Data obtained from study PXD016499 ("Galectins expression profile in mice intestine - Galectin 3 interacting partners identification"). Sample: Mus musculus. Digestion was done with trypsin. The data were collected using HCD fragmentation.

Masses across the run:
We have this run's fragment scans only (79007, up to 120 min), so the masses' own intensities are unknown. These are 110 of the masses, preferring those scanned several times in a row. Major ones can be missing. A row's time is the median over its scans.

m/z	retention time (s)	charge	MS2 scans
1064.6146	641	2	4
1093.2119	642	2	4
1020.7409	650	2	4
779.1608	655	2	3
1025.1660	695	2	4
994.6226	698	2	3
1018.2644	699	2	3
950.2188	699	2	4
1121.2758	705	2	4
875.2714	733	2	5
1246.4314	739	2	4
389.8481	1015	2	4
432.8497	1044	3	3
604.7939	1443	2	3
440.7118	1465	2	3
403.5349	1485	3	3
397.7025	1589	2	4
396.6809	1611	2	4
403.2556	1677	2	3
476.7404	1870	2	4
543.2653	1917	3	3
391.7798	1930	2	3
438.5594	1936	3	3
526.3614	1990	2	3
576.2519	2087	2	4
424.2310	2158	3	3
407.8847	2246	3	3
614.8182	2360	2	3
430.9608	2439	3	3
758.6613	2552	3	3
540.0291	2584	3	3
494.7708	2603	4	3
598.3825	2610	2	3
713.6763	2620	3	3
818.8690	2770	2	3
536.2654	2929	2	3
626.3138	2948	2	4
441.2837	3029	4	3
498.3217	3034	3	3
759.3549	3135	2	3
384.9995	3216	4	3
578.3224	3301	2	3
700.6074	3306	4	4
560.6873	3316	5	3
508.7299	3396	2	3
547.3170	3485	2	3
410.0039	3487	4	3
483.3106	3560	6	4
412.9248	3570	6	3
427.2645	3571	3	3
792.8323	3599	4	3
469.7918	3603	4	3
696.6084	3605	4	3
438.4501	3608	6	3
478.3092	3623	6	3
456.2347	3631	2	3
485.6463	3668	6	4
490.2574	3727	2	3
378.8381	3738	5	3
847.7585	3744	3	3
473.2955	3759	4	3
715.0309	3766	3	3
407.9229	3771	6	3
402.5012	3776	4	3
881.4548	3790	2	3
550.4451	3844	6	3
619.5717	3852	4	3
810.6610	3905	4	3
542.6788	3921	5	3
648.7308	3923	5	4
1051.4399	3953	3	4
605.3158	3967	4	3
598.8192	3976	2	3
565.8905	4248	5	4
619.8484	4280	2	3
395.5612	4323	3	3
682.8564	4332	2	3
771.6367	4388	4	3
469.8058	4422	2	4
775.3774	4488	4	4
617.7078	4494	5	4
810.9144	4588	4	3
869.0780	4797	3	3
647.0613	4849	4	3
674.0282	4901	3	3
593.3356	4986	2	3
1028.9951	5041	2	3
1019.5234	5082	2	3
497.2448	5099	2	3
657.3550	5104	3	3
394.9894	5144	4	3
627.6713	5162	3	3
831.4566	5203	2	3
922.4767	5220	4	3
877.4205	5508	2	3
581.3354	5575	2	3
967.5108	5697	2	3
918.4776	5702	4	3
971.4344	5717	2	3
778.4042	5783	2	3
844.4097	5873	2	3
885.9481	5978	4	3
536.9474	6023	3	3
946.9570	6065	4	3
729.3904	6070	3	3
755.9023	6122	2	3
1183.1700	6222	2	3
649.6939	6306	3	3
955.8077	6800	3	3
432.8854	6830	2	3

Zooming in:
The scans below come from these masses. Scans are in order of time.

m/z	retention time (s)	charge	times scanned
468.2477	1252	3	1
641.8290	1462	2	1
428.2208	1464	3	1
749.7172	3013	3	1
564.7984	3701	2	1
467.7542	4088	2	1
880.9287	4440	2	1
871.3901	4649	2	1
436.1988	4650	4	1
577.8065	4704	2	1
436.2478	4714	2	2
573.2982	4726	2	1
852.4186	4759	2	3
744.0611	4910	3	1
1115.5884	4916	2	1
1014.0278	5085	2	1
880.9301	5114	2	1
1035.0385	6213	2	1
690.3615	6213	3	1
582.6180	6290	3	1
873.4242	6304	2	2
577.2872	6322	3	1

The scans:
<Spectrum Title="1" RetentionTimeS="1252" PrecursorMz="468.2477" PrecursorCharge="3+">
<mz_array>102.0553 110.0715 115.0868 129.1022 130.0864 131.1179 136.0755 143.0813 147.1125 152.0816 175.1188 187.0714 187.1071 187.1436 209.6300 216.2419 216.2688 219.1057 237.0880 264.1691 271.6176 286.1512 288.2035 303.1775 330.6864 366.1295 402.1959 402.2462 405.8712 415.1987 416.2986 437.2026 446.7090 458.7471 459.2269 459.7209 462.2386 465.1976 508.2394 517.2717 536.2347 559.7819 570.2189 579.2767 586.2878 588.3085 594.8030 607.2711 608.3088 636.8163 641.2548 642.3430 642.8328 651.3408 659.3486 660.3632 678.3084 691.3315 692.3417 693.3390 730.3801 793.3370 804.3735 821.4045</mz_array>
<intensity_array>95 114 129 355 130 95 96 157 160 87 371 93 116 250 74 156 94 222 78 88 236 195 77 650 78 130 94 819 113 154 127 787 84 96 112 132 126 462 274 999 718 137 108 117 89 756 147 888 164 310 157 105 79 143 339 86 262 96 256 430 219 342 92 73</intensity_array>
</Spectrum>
Fragment annotation:
  129.1022 y1-H2O
  508.2394 y8-NH3++
  187.1436 a2
  147.1125 y1
  594.8030 y9++
  651.3408 y10++
  130.0864 y1-NH3
  416.2986 y3
  462.2386 parent-H2O+++
  642.3430 y10-H2O++
  102.0553 imm(E)
  586.2878 y9-NH3++
  264.1691 y4-H2O++
  660.3632 y5
  642.8328 y10-NH3++
  330.6864 y5++
What it could be:
#1 TLREQDDELRK (fairly confident)

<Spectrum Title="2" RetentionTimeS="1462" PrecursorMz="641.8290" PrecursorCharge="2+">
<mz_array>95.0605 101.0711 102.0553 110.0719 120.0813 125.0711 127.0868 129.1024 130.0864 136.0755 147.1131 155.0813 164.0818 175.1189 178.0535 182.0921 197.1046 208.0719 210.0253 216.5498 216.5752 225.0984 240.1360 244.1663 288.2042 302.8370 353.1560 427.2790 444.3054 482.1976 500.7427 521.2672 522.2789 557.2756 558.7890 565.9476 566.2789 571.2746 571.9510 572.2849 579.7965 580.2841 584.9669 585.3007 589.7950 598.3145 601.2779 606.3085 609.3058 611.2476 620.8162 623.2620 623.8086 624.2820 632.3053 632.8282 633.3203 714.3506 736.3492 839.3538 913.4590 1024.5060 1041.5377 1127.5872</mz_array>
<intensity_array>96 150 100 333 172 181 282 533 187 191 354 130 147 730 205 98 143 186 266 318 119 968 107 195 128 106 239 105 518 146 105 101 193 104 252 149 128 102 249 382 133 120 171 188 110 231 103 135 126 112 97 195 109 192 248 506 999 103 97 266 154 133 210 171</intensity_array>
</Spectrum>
Fragment annotation:
  633.3203 parent-NH3++
  225.0984 b2
  175.1189 y1
  444.3054 y3
  632.8282 parent-H2O++
  110.0719 imm(H)
  839.3538 b7
  353.1560 b3
  598.3145 y9++
  1041.5377 y8-NH3
  101.0711 imm(Q)
  482.1976 b4
  197.1046 a2
  288.2042 y2
  611.2476 b5
  589.7950 y9-NH3++
  427.2790 y3-NH3
  521.2672 y8-NH3++
  102.0553 imm(E)
What it could be:
#1 SHQEELDRLR (confident)

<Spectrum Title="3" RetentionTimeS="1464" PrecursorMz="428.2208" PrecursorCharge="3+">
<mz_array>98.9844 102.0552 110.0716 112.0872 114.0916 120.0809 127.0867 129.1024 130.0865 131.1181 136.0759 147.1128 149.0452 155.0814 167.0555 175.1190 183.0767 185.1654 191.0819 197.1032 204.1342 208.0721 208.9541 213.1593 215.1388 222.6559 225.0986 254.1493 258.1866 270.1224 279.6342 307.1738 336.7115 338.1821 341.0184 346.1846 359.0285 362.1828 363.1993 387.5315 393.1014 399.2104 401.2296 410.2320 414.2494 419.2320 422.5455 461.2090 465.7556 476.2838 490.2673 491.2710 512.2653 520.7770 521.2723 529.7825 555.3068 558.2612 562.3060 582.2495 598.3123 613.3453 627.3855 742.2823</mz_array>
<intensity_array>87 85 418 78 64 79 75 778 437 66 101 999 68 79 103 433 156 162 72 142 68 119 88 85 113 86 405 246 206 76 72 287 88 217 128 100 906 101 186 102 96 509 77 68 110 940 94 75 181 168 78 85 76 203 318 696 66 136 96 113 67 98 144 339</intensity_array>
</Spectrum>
The same neutral mass as scan 2, in a different charge state and at about the same time. Recurring here: scan 2's b2, y1 and y9++.
Fragment annotation:
  529.7825 y8++
  399.2104 y9+++
  175.1190 y1
  110.0716 imm(H)
  225.0986 b2
  521.2723 y8-NH3++
  520.7770 y8-H2O++
  465.7556 y7++
  197.1032 a2
  422.5455 parent-NH3+++
  336.7115 y5++
  222.6559 y3++
  102.0552 imm(E)
  112.0872 imm(R-NH3)
  401.2296 y6++
  598.3123 y9++
What it could be:
#1 SHQEELDRLR (confident)

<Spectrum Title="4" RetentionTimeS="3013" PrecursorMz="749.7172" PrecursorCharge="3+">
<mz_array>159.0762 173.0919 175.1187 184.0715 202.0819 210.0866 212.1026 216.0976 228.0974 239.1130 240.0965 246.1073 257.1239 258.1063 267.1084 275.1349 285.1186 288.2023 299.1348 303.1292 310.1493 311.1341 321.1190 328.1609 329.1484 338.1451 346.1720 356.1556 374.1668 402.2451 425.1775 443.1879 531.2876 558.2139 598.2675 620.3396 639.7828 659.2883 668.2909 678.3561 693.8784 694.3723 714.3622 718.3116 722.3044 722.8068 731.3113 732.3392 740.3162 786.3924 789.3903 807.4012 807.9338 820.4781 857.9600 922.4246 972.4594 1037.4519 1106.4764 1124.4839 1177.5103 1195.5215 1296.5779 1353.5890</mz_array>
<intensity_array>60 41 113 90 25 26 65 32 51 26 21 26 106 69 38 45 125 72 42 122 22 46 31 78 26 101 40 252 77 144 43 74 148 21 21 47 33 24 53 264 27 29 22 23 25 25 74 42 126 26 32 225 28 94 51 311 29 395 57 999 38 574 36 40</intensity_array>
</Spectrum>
Fragment annotation:
  922.4246 b18-NH3++
  175.1187 y1
  820.4781 y8
  288.2023 y2
  857.9600 y16++
  620.3396 y12++
  693.8784 y13++
What it could be:
#1 AVTNM(+15.99)TLNFGPQHPAAHGVLR (fairly confident)
Probable second peptide in the scan: GSGTASDDEFENLR, charge 2, m/z 749.33; its peaks: b3 202.0819, b4 303.1292, b5 374.1668, y3 402.2451, y4 531.2876, y5 678.3561, y6 807.4012, y8 1037.4519, y9 1124.4839, y10 1195.5215, y11 1296.5779, y12 1353.5890

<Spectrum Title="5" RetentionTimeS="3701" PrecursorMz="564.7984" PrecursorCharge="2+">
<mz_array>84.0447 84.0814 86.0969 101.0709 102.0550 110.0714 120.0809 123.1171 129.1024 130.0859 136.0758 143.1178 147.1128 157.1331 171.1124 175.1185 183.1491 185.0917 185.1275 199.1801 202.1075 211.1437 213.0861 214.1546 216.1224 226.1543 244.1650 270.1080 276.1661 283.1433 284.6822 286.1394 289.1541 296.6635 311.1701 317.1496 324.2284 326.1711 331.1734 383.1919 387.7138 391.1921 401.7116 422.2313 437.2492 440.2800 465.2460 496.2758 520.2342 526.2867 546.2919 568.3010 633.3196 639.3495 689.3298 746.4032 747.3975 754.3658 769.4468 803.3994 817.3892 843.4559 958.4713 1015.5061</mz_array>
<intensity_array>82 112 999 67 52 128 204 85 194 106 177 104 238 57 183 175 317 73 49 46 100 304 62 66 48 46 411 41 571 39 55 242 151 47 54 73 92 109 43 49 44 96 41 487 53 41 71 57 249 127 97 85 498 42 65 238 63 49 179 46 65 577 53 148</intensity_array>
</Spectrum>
Fragment annotation:
  86.0969 imm(L/I)
  843.4559 y7
  276.1661 y2
  633.3196 y5
  422.2313 y7++
  183.1491 PL-CO internal
  211.1437 PL internal
  520.2342 y4
  286.1394 b3
  746.4032 y6
  171.1124 b2
  175.1185 y1
  1015.5061 y9
  326.1711 DPL internal
  143.1178 a2
  391.1921 y3
  324.2284 PLL internal
  568.3010 PLLED internal
  84.0447 imm(E-H2O)
  185.0917 DP-CO internal
  213.0861 DP internal
  496.2758 b5
  102.0550 imm(E)
  383.1919 b4
  270.1080 GDP internal
What it could be:
#1 LGDPLLEDTR (confident)

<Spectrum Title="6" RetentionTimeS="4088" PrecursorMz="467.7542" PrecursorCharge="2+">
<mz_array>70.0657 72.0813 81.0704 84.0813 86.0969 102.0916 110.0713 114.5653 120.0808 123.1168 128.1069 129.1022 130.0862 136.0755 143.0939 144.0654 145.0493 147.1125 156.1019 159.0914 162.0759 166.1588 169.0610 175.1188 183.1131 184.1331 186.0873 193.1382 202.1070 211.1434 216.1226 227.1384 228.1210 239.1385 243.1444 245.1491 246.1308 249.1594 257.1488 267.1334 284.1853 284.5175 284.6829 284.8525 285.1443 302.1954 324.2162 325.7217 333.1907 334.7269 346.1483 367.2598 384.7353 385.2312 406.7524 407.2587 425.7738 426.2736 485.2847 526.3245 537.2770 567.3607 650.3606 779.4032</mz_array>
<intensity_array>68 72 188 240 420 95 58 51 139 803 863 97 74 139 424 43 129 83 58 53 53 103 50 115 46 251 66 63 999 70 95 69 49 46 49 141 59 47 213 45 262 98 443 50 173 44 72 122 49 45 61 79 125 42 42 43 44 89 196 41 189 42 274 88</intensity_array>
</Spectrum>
Fragment annotation:
  128.1069 a1
  86.0969 imm(L/I)
  650.3606 y5
  257.1488 a2
  537.2770 y4
  285.1443 b2
  136.0755 imm(Y)
  175.1188 y1
  779.4032 y6
  156.1019 b1
  267.1334 b2-H2O
What it could be:
#1 (+42.01)-LELAQYR (tentative)

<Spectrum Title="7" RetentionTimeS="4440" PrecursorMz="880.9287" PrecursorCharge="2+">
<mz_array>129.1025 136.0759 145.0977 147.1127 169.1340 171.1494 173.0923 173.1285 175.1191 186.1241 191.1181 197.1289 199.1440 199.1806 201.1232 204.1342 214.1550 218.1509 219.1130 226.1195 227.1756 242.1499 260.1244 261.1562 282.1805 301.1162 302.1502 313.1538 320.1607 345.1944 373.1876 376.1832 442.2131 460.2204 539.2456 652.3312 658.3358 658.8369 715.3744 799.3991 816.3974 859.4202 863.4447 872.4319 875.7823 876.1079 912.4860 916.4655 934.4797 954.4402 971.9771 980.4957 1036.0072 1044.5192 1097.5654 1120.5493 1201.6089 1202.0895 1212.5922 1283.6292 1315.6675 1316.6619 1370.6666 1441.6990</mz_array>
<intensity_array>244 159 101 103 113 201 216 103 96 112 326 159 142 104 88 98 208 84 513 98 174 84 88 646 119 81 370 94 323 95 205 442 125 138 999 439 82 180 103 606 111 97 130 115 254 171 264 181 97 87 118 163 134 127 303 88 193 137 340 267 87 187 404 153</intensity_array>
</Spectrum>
Fragment annotation:
  539.2456 y4
  799.3991 y6
  219.1130 b2
  376.1832 y3
  652.3312 y5
  1370.6666 y12
  302.1502 b3-H2O
  1212.5922 y10
  191.1181 a2
  320.1607 b3
  1097.5654 y9
  1283.6292 y11
  912.4860 y7
  129.1025 y1-H2O
  173.0923 AT internal
  214.1550 QI-CO internal
  373.1876 b4-H2O
  136.0759 imm(Y)
  1441.6990 y13
  460.2204 b5-H2O
  186.1241 y2-H2O
  147.1127 y1
  145.0977 AT-CO internal
  204.1342 y2
  260.1244 TAS internal
  242.1499 QI internal
  301.1162 DGQ internal
What it could be:
#1 FATASADGQIFIYD(+57.02)GK (leaning)

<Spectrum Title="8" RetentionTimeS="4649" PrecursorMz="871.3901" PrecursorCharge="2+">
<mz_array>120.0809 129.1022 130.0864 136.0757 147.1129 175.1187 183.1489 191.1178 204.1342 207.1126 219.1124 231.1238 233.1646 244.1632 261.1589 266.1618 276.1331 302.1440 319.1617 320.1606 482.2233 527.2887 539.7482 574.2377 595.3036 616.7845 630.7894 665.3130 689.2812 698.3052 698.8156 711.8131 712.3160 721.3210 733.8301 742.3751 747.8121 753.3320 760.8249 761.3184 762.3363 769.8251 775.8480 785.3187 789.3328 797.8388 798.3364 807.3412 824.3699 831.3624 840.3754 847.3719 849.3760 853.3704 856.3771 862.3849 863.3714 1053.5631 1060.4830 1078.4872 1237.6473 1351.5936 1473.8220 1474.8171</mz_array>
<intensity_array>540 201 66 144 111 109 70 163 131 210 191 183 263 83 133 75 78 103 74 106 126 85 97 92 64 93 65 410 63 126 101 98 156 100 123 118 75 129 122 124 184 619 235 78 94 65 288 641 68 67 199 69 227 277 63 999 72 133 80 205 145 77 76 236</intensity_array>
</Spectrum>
Fragment annotation: no ion series assigned
What it could be: unknown

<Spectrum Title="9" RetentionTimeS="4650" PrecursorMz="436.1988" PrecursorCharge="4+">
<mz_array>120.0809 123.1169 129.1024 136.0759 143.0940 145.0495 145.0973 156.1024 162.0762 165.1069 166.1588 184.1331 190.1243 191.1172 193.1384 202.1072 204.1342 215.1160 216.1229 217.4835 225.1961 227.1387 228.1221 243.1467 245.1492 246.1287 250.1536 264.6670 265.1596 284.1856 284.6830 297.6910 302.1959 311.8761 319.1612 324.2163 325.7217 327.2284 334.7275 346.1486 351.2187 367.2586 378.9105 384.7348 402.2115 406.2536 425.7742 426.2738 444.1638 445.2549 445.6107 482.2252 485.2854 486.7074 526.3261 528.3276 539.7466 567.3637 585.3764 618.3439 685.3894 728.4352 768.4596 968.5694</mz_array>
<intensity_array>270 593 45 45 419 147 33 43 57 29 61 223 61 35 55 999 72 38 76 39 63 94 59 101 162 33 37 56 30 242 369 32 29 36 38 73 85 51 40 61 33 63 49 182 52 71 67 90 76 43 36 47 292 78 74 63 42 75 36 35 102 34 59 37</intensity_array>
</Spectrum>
Fragment annotation:
  120.0809 imm(F)
  204.1342 y2
  482.2252 y4
  129.1024 y1-H2O
  136.0759 imm(Y)
  319.1612 y3
  191.1172 a2
What it could be:
#1 FATASADGQIFIYDGK with a calcium ion in place of two protons (+37.947 Da); the site is not settled (doubtful)

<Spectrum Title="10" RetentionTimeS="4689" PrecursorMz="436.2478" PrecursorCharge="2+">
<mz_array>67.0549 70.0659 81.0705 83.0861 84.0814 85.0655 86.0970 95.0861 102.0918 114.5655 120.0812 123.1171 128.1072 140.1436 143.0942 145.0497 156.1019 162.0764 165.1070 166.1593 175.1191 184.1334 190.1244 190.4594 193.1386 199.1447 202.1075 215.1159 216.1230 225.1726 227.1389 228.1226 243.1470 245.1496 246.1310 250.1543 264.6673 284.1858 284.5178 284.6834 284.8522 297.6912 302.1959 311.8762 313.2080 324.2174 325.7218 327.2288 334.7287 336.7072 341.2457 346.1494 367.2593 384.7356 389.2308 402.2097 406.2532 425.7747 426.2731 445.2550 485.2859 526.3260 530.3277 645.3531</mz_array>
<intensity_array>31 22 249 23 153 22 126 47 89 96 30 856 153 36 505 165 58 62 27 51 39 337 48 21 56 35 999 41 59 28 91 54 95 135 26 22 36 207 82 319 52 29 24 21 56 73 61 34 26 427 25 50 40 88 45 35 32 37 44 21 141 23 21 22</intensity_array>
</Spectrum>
Fragment annotation:
  128.1072 a1
  86.0970 imm(L/I)
  227.1389 b2
  156.1019 b1
  175.1191 y1
  199.1447 a2
  645.3531 y5
  530.3277 y4
What it could be:
#1 (+42.01)-LADLIER (doubtful)
#2 (+42.01)-IADIIER (doubtful)

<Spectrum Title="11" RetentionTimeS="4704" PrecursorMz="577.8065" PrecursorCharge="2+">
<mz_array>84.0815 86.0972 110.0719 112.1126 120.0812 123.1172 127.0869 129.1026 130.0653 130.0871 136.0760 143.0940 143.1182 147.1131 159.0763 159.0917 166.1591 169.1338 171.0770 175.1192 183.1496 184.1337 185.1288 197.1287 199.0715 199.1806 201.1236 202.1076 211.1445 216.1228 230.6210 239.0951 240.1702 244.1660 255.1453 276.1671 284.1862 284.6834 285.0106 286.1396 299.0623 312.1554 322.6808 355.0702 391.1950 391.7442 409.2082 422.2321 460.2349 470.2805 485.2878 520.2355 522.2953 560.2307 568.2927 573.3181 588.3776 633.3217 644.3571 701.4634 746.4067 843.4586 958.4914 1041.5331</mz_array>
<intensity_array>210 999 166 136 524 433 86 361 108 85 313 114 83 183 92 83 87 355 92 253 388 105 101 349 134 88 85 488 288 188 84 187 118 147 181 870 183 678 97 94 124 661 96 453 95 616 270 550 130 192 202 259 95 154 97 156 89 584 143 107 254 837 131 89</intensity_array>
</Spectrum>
Compared with scan 5, this peptide measures about 26.02 Da heavier. Shared peaks include that scan's y1, y2, y3, y4, y5, y6, y7 and y7++. Shifted by that mass: scan 5's b2 to 197.1287, b3 to 312.1554, b4 to 409.2082, b5 to 522.2953.
Fragment annotation:
  86.0972 imm(L/I)
  276.1671 y2
  843.4586 y7
  312.1554 b3
  633.3217 y5
  422.2321 y7++
  183.1496 PL-CO internal
  169.1338 a2
  197.1287 b2
  211.1445 PL internal
  409.2082 b4
  520.2355 y4
  746.4067 y6
  175.1192 y1
  112.1126 a1
  958.4914 y8
  522.2953 b5
  391.1950 y3
What it could be:
#1 (+26.02)-LGDPLLEDTR (fairly confident)

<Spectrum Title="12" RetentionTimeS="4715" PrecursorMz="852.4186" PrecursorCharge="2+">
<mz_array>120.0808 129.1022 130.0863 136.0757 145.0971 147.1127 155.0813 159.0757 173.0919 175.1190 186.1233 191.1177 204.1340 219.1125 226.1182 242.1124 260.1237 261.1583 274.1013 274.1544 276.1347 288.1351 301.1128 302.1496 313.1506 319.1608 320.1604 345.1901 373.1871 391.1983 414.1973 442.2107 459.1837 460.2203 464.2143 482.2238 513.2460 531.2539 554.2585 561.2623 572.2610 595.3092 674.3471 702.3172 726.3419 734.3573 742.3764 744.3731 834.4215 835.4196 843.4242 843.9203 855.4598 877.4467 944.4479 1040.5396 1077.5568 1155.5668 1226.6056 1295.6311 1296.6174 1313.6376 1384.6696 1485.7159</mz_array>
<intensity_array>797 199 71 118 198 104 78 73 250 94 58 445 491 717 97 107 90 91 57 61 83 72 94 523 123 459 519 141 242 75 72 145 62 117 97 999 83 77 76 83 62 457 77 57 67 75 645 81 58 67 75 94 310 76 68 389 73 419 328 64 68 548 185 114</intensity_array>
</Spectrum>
Fragment annotation:
  482.2238 y4
  120.0808 imm(F)
  219.1125 b2
  742.3764 y6
  1313.6376 y12
  302.1496 b3-H2O
  320.1604 b3
  204.1340 y2
  319.1608 y3
  595.3092 y5
  191.1177 a2
  1155.5668 y10
  1040.5396 y9
  1226.6056 y11
  855.4598 y7
  173.0919 AT internal
  373.1871 b4-H2O
  129.1022 y1-H2O
  145.0971 AT-CO internal
  1384.6696 y13
  136.0757 imm(Y)
  460.2203 b5-H2O
  1485.7159 y14
  242.1124 TAS-H2O internal
  147.1127 y1
  464.2143 y4-H2O
  301.1128 DGQ internal
  261.1583 IF internal
  260.1237 TAS internal
  155.0813 AT-H2O internal
  531.2539 b6-H2O
  734.3573 y14-H2O++
  391.1983 b4
  159.0757 AS internal
  414.1973 DGQI internal
  130.0863 y1-NH3
  1296.6174 y12-NH3
  944.4479 b10-H2O
  1295.6311 y12-H2O
  186.1233 y2-H2O
  274.1013 SAD internal
What it could be:
#1 FATASADGQIFIYDGK (confident)

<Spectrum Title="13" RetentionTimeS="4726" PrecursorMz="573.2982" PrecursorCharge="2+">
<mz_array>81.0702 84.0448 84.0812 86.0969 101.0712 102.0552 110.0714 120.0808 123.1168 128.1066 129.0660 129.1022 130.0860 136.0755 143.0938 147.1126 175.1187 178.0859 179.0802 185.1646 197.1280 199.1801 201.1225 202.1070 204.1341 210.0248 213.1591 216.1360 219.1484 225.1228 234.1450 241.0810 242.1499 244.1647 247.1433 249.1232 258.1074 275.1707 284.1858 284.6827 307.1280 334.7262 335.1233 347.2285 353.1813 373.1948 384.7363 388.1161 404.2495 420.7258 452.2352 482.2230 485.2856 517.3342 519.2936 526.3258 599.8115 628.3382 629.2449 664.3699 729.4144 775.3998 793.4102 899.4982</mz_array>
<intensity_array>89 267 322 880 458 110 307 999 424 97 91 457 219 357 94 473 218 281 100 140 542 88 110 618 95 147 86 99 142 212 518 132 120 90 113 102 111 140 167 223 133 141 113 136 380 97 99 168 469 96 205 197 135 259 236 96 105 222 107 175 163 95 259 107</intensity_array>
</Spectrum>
Fragment annotation:
  86.0969 imm(L/I)
  197.1280 a2
  234.1450 y2
  147.1126 y1
  404.2495 y4
  101.0712 imm(Q)
  129.1022 y1-H2O
  353.1813 b3
  84.0812 imm(K-NH3)
  84.0448 a1
  517.3342 y5
  793.4102 y7
  130.0860 y1-NH3
  225.1228 b2
  452.2352 y8-H2O++
  482.2230 b4
  664.3699 y6
  729.4144 y7-CH4SO
  347.2285 y3
  102.0552 imm(E)
  216.1360 y2-H2O
  775.3998 y7-H2O
What it could be:
#1 (-17.03)-QLQEM(+15.99)LGLSK (confident)

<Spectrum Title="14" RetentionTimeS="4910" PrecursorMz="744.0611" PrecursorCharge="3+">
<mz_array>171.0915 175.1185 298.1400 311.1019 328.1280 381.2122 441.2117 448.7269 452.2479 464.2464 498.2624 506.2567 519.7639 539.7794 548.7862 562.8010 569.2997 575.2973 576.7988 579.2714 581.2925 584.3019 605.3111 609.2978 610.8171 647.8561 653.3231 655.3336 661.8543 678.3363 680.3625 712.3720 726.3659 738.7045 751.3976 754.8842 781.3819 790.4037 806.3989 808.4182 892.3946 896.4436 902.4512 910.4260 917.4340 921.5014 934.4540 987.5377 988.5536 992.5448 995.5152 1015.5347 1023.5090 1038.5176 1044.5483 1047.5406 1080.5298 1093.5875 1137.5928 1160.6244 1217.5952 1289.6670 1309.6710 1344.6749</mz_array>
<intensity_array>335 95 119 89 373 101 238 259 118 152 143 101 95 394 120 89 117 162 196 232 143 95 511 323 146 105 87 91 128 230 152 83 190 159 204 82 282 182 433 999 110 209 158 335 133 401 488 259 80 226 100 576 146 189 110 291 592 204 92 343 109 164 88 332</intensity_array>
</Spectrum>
Fragment annotation:
  921.5014 y9
  992.5448 y10
  751.3976 y7
  1093.5875 y11
  1038.5176 b10
  790.4037 y8-H2O
  680.3625 y6
  610.8171 b12-H2O++
  581.2925 y5
  452.2479 y4
  569.2997 b11++
  1044.5483 y20++
  381.2122 y3
  519.7639 b10++
  1137.5928 b11
  655.3336 b13++
  1309.6710 b13
What it could be:
#1 AAPLSRDPTEVTAIGAVEASFK (confident)

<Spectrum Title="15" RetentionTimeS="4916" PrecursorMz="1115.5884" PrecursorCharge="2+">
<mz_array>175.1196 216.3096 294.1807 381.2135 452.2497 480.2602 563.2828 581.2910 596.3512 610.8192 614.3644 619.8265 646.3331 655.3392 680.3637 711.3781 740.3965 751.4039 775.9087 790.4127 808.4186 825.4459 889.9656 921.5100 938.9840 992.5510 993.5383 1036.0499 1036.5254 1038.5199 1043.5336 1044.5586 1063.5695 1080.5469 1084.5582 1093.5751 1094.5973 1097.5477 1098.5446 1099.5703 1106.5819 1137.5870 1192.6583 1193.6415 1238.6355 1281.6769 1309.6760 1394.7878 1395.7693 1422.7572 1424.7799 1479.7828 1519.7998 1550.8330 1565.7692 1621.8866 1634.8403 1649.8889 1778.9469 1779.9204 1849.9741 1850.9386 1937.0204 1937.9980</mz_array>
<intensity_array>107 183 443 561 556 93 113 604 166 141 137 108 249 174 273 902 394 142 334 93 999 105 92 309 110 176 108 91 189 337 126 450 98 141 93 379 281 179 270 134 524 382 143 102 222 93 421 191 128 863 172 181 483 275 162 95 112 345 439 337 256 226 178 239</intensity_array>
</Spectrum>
Same neutral mass as scan 14, in a different charge state and at about the same time. The peaks in common include scan 14's y4, y5, y6, y7, y9, y10, y11 and y20++.
Fragment annotation:
  808.4186 b8
  711.3781 b7
  1422.7572 b14
  581.2910 y5
  381.2135 y3
  452.2497 y4
  1106.5819 parent-H2O++
  1519.7998 y15
  1044.5586 y20++
  294.1807 y2
  1778.9469 b18
  1309.6760 b13
  740.3965 b15++
  1137.5870 b11
  1093.5751 y11
  1649.8889 b17
  1038.5199 b10
  775.9087 b16++
  921.5100 y9
  1550.8330 b16
  680.3637 y6
  1849.9741 b19
  646.3331 b13-H2O++
  1238.6355 b12
  1479.7828 b15
  1937.0204 b20
  992.5510 y10
  655.3392 b13++
  596.3512 b6
  1192.6583 y12
  751.4039 y7
  610.8192 b12-H2O++
  563.2828 y5-H2O
  1634.8403 y16
  619.8265 b12++
  825.4459 b17++
  1621.8866 a17
  790.4127 b8-H2O
  1281.6769 a13
  889.9656 b18++
  1036.0499 y20-NH3++
What it could be:
#1 AAPLSRDPTEVTAIGAVEASFK (confident)

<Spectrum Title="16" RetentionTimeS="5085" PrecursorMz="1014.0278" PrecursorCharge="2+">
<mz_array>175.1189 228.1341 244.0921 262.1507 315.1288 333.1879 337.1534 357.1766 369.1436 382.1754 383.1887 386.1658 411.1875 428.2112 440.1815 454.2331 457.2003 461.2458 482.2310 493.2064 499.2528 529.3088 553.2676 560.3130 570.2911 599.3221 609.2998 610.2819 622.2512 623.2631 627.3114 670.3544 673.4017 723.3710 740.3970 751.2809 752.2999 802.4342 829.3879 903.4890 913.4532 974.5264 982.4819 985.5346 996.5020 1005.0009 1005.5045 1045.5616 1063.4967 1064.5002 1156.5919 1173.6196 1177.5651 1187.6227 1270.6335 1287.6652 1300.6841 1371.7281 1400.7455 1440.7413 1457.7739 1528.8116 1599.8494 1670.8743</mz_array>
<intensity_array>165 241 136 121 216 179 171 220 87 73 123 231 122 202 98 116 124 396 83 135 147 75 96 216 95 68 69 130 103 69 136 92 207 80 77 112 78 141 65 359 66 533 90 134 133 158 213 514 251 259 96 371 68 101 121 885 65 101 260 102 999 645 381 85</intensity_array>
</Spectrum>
Fragment annotation:
  1457.7739 y14
  1287.6652 y12
  1528.8116 y15
  974.5264 y9
  1045.5616 y10
  461.2458 y4
  1599.8494 y16
  1173.6196 y11
  903.4890 y8
  1400.7455 y13
  228.1341 b2
  386.1658 NEAA internal
  357.1766 b3
  315.1288 NEA internal
  560.3130 y5
  1005.5045 parent-NH3++
  673.4017 y6
  428.2112 b4
  333.1879 y3
  175.1189 y1
  499.2528 b5
  802.4342 y7
  627.3114 b7
  244.0921 NE internal
  610.2819 b7-NH3
  411.1875 b4-NH3
  262.1507 y2
  1270.6335 y12-NH3
  1440.7413 y14-NH3
  553.2676 b6-NH3
  1156.5919 y11-NH3
  570.2911 b6
  982.4819 b10
  1670.8743 y17
  482.2310 b5-NH3
  723.3710 b8-NH3
  740.3970 b8
  609.2998 b7-H2O
What it could be:
#1 LNEAAAGLNQAATELVQASR (confident)

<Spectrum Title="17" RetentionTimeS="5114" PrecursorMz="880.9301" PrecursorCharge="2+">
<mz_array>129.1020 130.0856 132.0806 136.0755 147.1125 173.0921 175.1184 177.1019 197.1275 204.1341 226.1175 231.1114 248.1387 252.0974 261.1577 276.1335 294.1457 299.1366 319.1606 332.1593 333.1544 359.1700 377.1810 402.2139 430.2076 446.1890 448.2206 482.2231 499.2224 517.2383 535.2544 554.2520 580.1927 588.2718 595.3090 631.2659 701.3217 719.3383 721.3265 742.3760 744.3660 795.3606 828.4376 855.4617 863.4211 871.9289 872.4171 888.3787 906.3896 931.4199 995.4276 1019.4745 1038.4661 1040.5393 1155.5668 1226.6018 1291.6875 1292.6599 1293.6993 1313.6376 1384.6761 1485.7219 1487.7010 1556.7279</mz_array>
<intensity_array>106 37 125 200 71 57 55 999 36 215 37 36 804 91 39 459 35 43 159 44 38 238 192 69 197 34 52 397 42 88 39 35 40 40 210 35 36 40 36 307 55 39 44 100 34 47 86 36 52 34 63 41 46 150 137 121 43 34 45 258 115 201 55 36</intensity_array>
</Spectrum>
Relative to scan 12, this peptide measures about 57.02 Da heavier. Shared peaks include scan 12's y6, y7, y9, y10, y11, y12, y13 and y14. Moved by the same mass: scan 12's b2 to 276.1335, b3 to 377.1810, b4 to 448.2206.
Fragment annotation:
  177.1019 a1
  248.1387 a2
  276.1335 b2
  482.2231 y4
  742.3760 y6
  1313.6376 y12
  359.1700 b3-H2O
  204.1341 y2
  595.3090 y5
  1485.7219 y14
  136.0755 imm(Y)
  430.2076 b4-H2O
  377.1810 b3
  319.1606 y3
  1040.5393 y9
  1155.5668 y10
  1226.6018 y11
  1384.6761 y13
  129.1020 y1-H2O
  855.4617 y7
  517.2383 b5-H2O
  872.4171 parent-NH3++
  147.1125 y1
  173.0921 AT internal
  448.2206 b4
  906.3896 b9
  871.9289 parent-H2O++
  1019.4745 b10
  588.2718 b6-H2O
  535.2544 b5
  261.1577 IF internal
  130.0856 y1-NH3
  888.3787 b9-H2O
What it could be:
#1 (+57.02)-FATASADGQIFIYDGK (tentative)

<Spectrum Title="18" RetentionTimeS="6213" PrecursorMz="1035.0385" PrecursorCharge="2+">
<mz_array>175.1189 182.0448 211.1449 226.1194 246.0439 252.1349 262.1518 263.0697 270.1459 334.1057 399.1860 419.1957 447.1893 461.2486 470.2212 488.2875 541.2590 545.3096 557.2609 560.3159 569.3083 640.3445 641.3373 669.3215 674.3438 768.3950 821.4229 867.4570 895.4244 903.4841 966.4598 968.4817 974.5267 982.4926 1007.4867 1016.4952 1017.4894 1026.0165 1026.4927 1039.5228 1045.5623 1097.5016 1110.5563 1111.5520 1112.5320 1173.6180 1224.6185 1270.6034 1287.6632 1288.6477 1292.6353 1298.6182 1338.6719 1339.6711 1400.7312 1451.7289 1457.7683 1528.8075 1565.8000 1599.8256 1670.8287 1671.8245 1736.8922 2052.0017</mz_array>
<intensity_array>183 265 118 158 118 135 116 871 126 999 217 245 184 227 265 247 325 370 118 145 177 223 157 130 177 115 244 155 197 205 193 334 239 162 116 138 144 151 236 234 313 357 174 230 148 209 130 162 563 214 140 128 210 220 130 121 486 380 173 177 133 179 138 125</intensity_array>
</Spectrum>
Relative to scan 16, this peptide measures about 42.02 Da heavier. Shared peaks include scan 16's y9, y10, y11, y12, y13, y14, y15 and y16. Moved by the same mass: scan 16's b4 to 470.2212, b7 to 669.3215.
Fragment annotation:
  1287.6632 y12
  1457.7683 y14
  1528.8075 y15
  541.2590 b5
  1045.5623 y10
  470.2212 b4
  974.5267 y9
  461.2486 y4
  399.1860 b3
  1173.6180 y11
  903.4841 y8
  175.1189 y1
  1599.8256 y16
  1026.0165 parent-H2O++
  560.3159 y5
  1736.8922 b17
  252.1349 b2-H2O
  1400.7312 y13
  669.3215 b7
  270.1459 b2
  262.1518 y2
  1007.4867 b10-NH3
What it could be:
#1 (+42.01)-LNEAAAGLNQAATELVQASR (leaning)

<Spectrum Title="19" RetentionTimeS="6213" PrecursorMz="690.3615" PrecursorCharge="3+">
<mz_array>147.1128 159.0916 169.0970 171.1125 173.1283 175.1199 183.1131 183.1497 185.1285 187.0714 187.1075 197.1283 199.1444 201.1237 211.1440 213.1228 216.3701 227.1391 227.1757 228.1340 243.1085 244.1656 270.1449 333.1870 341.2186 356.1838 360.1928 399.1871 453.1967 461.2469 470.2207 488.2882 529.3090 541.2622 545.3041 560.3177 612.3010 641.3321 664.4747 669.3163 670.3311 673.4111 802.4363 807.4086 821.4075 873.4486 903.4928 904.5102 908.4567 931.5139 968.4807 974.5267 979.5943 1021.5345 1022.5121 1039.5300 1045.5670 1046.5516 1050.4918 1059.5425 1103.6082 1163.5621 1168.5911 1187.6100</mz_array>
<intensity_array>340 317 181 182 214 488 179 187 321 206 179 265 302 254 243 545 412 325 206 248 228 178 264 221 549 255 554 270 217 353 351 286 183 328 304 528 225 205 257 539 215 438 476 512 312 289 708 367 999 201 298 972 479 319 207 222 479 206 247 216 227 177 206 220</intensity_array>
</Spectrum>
Relative to scan 16, the neutral mass is about 42.02 Da heavier. The peaks in common include that scan's y3, y4, y5, y6, y7, y8, y9 and y10. Shifted by that mass: scan 16's b4 to 470.2207, b5 to 541.2622, b6 to 612.3010.
Fragment annotation:
  974.5267 y9
  903.4928 y8
  341.2186 LVQ internal
  669.3163 b7
  560.3177 y5
  175.1199 y1
  1045.5670 y10
  802.4363 y7
  673.4111 y6
  461.2469 y4
  470.2207 b4
  541.2622 b5
  399.1871 b3
  270.1449 b2
  612.3010 b6
  333.1870 y3
  453.1967 b4-NH3
What it could be:
#1 (+42.01)-LNEAAAGLNQAATELVQASR (fairly confident)

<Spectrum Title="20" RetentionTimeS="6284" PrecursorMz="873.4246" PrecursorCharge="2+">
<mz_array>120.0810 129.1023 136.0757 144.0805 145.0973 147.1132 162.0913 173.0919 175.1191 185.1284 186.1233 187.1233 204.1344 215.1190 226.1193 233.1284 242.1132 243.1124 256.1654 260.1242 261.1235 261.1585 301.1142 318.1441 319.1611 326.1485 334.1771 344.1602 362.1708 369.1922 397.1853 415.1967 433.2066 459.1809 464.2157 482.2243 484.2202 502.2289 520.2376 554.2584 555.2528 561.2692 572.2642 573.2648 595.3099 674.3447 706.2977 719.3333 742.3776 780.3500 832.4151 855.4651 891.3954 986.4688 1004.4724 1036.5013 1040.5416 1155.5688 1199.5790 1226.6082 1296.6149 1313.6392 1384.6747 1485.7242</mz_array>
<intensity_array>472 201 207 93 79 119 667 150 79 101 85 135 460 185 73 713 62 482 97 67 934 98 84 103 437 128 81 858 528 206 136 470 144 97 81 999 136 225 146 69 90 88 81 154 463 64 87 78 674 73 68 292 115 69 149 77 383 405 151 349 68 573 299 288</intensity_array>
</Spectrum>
Against scan 12, this peptide measures about 42.01 Da heavier. Recurring here: that scan's y6, y7, y9, y10, y11, y12, y13 and y14. Shifted by that mass: that scan's b2 to 261.1235, b3 to 362.1708, b4 to 433.2066.
Fragment annotation:
  482.2243 y4
  261.1235 b2
  344.1602 b3-H2O
  233.1284 a2
  742.3776 y6
  162.0913 a1
  1313.6392 y12
  362.1708 b3
  243.1124 b2-H2O
  120.0810 imm(F)
  415.1967 b4-H2O
  595.3099 y5
  204.1344 y2
  319.1611 y3
  1155.5688 y10
  1040.5416 y9
  1226.6082 y11
  1384.6747 y13
  855.4651 y7
  1485.7242 y14
  502.2289 b5-H2O
  136.0757 imm(Y)
  129.1023 y1-H2O
  573.2648 b6-H2O
  173.0919 AT internal
  1004.4724 b10
  520.2376 b5
  433.2066 b4
  147.1132 y1
  261.1585 IF internal
  706.2977 b7
  186.1233 y2-H2O
  301.1142 DGQ internal
  464.2157 y4-H2O
  334.1771 a3
  145.0973 AT-CO internal
  1296.6149 y12-NH3
  260.1242 TAS internal
  242.1132 TAS-H2O internal
What it could be:
#1 (+42.01)-FATASADGQIFIYDGK (leaning)

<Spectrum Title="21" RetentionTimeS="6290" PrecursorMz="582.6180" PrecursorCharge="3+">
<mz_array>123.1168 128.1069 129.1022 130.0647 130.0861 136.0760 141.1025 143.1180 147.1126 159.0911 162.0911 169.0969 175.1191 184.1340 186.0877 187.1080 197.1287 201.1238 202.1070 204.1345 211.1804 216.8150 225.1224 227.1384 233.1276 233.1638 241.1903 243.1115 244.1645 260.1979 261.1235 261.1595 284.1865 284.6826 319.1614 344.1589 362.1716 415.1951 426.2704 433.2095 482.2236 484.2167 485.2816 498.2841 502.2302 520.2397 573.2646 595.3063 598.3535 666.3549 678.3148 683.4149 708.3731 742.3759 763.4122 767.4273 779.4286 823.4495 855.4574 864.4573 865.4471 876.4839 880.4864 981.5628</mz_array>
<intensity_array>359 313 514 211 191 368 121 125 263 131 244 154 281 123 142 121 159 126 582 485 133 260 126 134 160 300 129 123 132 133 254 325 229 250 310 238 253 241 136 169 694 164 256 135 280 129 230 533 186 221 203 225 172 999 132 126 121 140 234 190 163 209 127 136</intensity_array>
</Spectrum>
Against scan 12, this peptide measures about 42.01 Da heavier. Recurring here: that scan's y1, y2, y3, y4, y5, y6 and y7. Moved by the same mass: scan 12's b2 to 261.1235, b3 to 362.1716, b4 to 433.2095.
Fragment annotation:
  742.3759 y6
  482.2236 y4
  595.3063 y5
  129.1022 y1-H2O
  204.1345 y2
  136.0760 imm(Y)
  261.1595 IF internal
  319.1614 y3
  233.1638 IF-CO internal
  502.2302 b5-H2O
  147.1126 y1
  261.1235 b2
  362.1716 b3
  162.0911 a1
  415.1951 b4-H2O
  344.1589 b3-H2O
  855.4574 y7
  573.2646 b6-H2O
  130.0861 y1-NH3
  433.2095 b4
  233.1276 a2
  186.0877 GQ internal
  520.2397 b5
  243.1115 b2-H2O
  187.1080 y2-NH3
What it could be:
#1 (+42.01)-FATASADGQIFIYDGK (fairly confident)

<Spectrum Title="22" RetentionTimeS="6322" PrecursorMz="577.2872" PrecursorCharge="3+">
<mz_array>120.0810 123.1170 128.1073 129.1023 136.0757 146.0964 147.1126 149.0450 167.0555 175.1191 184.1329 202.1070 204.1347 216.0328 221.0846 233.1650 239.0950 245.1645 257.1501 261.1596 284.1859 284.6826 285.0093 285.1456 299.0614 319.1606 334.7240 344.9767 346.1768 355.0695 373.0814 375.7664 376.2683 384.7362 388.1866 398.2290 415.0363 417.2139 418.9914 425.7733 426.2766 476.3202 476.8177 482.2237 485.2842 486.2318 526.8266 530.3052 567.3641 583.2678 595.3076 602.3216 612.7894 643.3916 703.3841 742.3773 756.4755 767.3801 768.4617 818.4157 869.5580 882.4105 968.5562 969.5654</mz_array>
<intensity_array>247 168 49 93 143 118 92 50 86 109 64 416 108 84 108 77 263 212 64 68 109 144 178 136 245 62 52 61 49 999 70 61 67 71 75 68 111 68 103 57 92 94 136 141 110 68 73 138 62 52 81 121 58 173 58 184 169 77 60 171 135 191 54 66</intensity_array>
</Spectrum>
Compared with scan 12, the neutral mass is about 26.02 Da heavier. Recurring here: that scan's y1, y2, y3, y4, y5 and y6. Moved by the same mass: that scan's b3 to 346.1768, b4 to 417.2139.
Fragment annotation:
  120.0810 imm(F)
  742.3773 y6
  136.0757 imm(Y)
  482.2237 y4
  146.0964 a1
  204.1347 y2
  129.1023 y1-H2O
  147.1126 y1
  595.3076 y5
  486.2318 b5-H2O
  417.2139 b4
  319.1606 y3
  346.1768 b3
What it could be:
#1 (+26.02)-FATASADGQIFIYDGK (leaning)

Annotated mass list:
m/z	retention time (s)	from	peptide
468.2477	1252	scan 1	TLREQDDELRK
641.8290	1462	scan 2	SHQEELDRLR
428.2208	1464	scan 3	SHQEELDRLR
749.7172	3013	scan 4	AVTNM(+15.99)TLNFGPQHPAAHGVLR
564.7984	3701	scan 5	LGDPLLEDTR
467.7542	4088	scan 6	(+42.01)-LELAQYR (only a guess)
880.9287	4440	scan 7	FATASADGQIFIYD(+57.02)GK (uncertain)
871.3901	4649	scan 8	unknown
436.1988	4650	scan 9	FATASADGQIFIYDGK and a calcium ion in place of two protons (+37.947 Da), position not fixed by the fragments (only a guess)
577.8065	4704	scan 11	(+26.02)-LGDPLLEDTR
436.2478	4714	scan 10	(+42.01)-LADLIER (only a guess)
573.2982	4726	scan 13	(-17.03)-QLQEM(+15.99)LGLSK
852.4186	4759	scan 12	FATASADGQIFIYDGK
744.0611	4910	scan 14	AAPLSRDPTEVTAIGAVEASFK
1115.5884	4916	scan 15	AAPLSRDPTEVTAIGAVEASFK
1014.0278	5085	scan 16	LNEAAAGLNQAATELVQASR
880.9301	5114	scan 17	(+57.02)-FATASADGQIFIYDGK (uncertain)
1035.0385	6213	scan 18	(+42.01)-LNEAAAGLNQAATELVQASR (uncertain)
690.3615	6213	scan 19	(+42.01)-LNEAAAGLNQAATELVQASR
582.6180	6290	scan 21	(+42.01)-FATASADGQIFIYDGK
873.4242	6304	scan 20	(+42.01)-FATASADGQIFIYDGK (uncertain)
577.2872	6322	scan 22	(+26.02)-FATASADGQIFIYDGK (uncertain)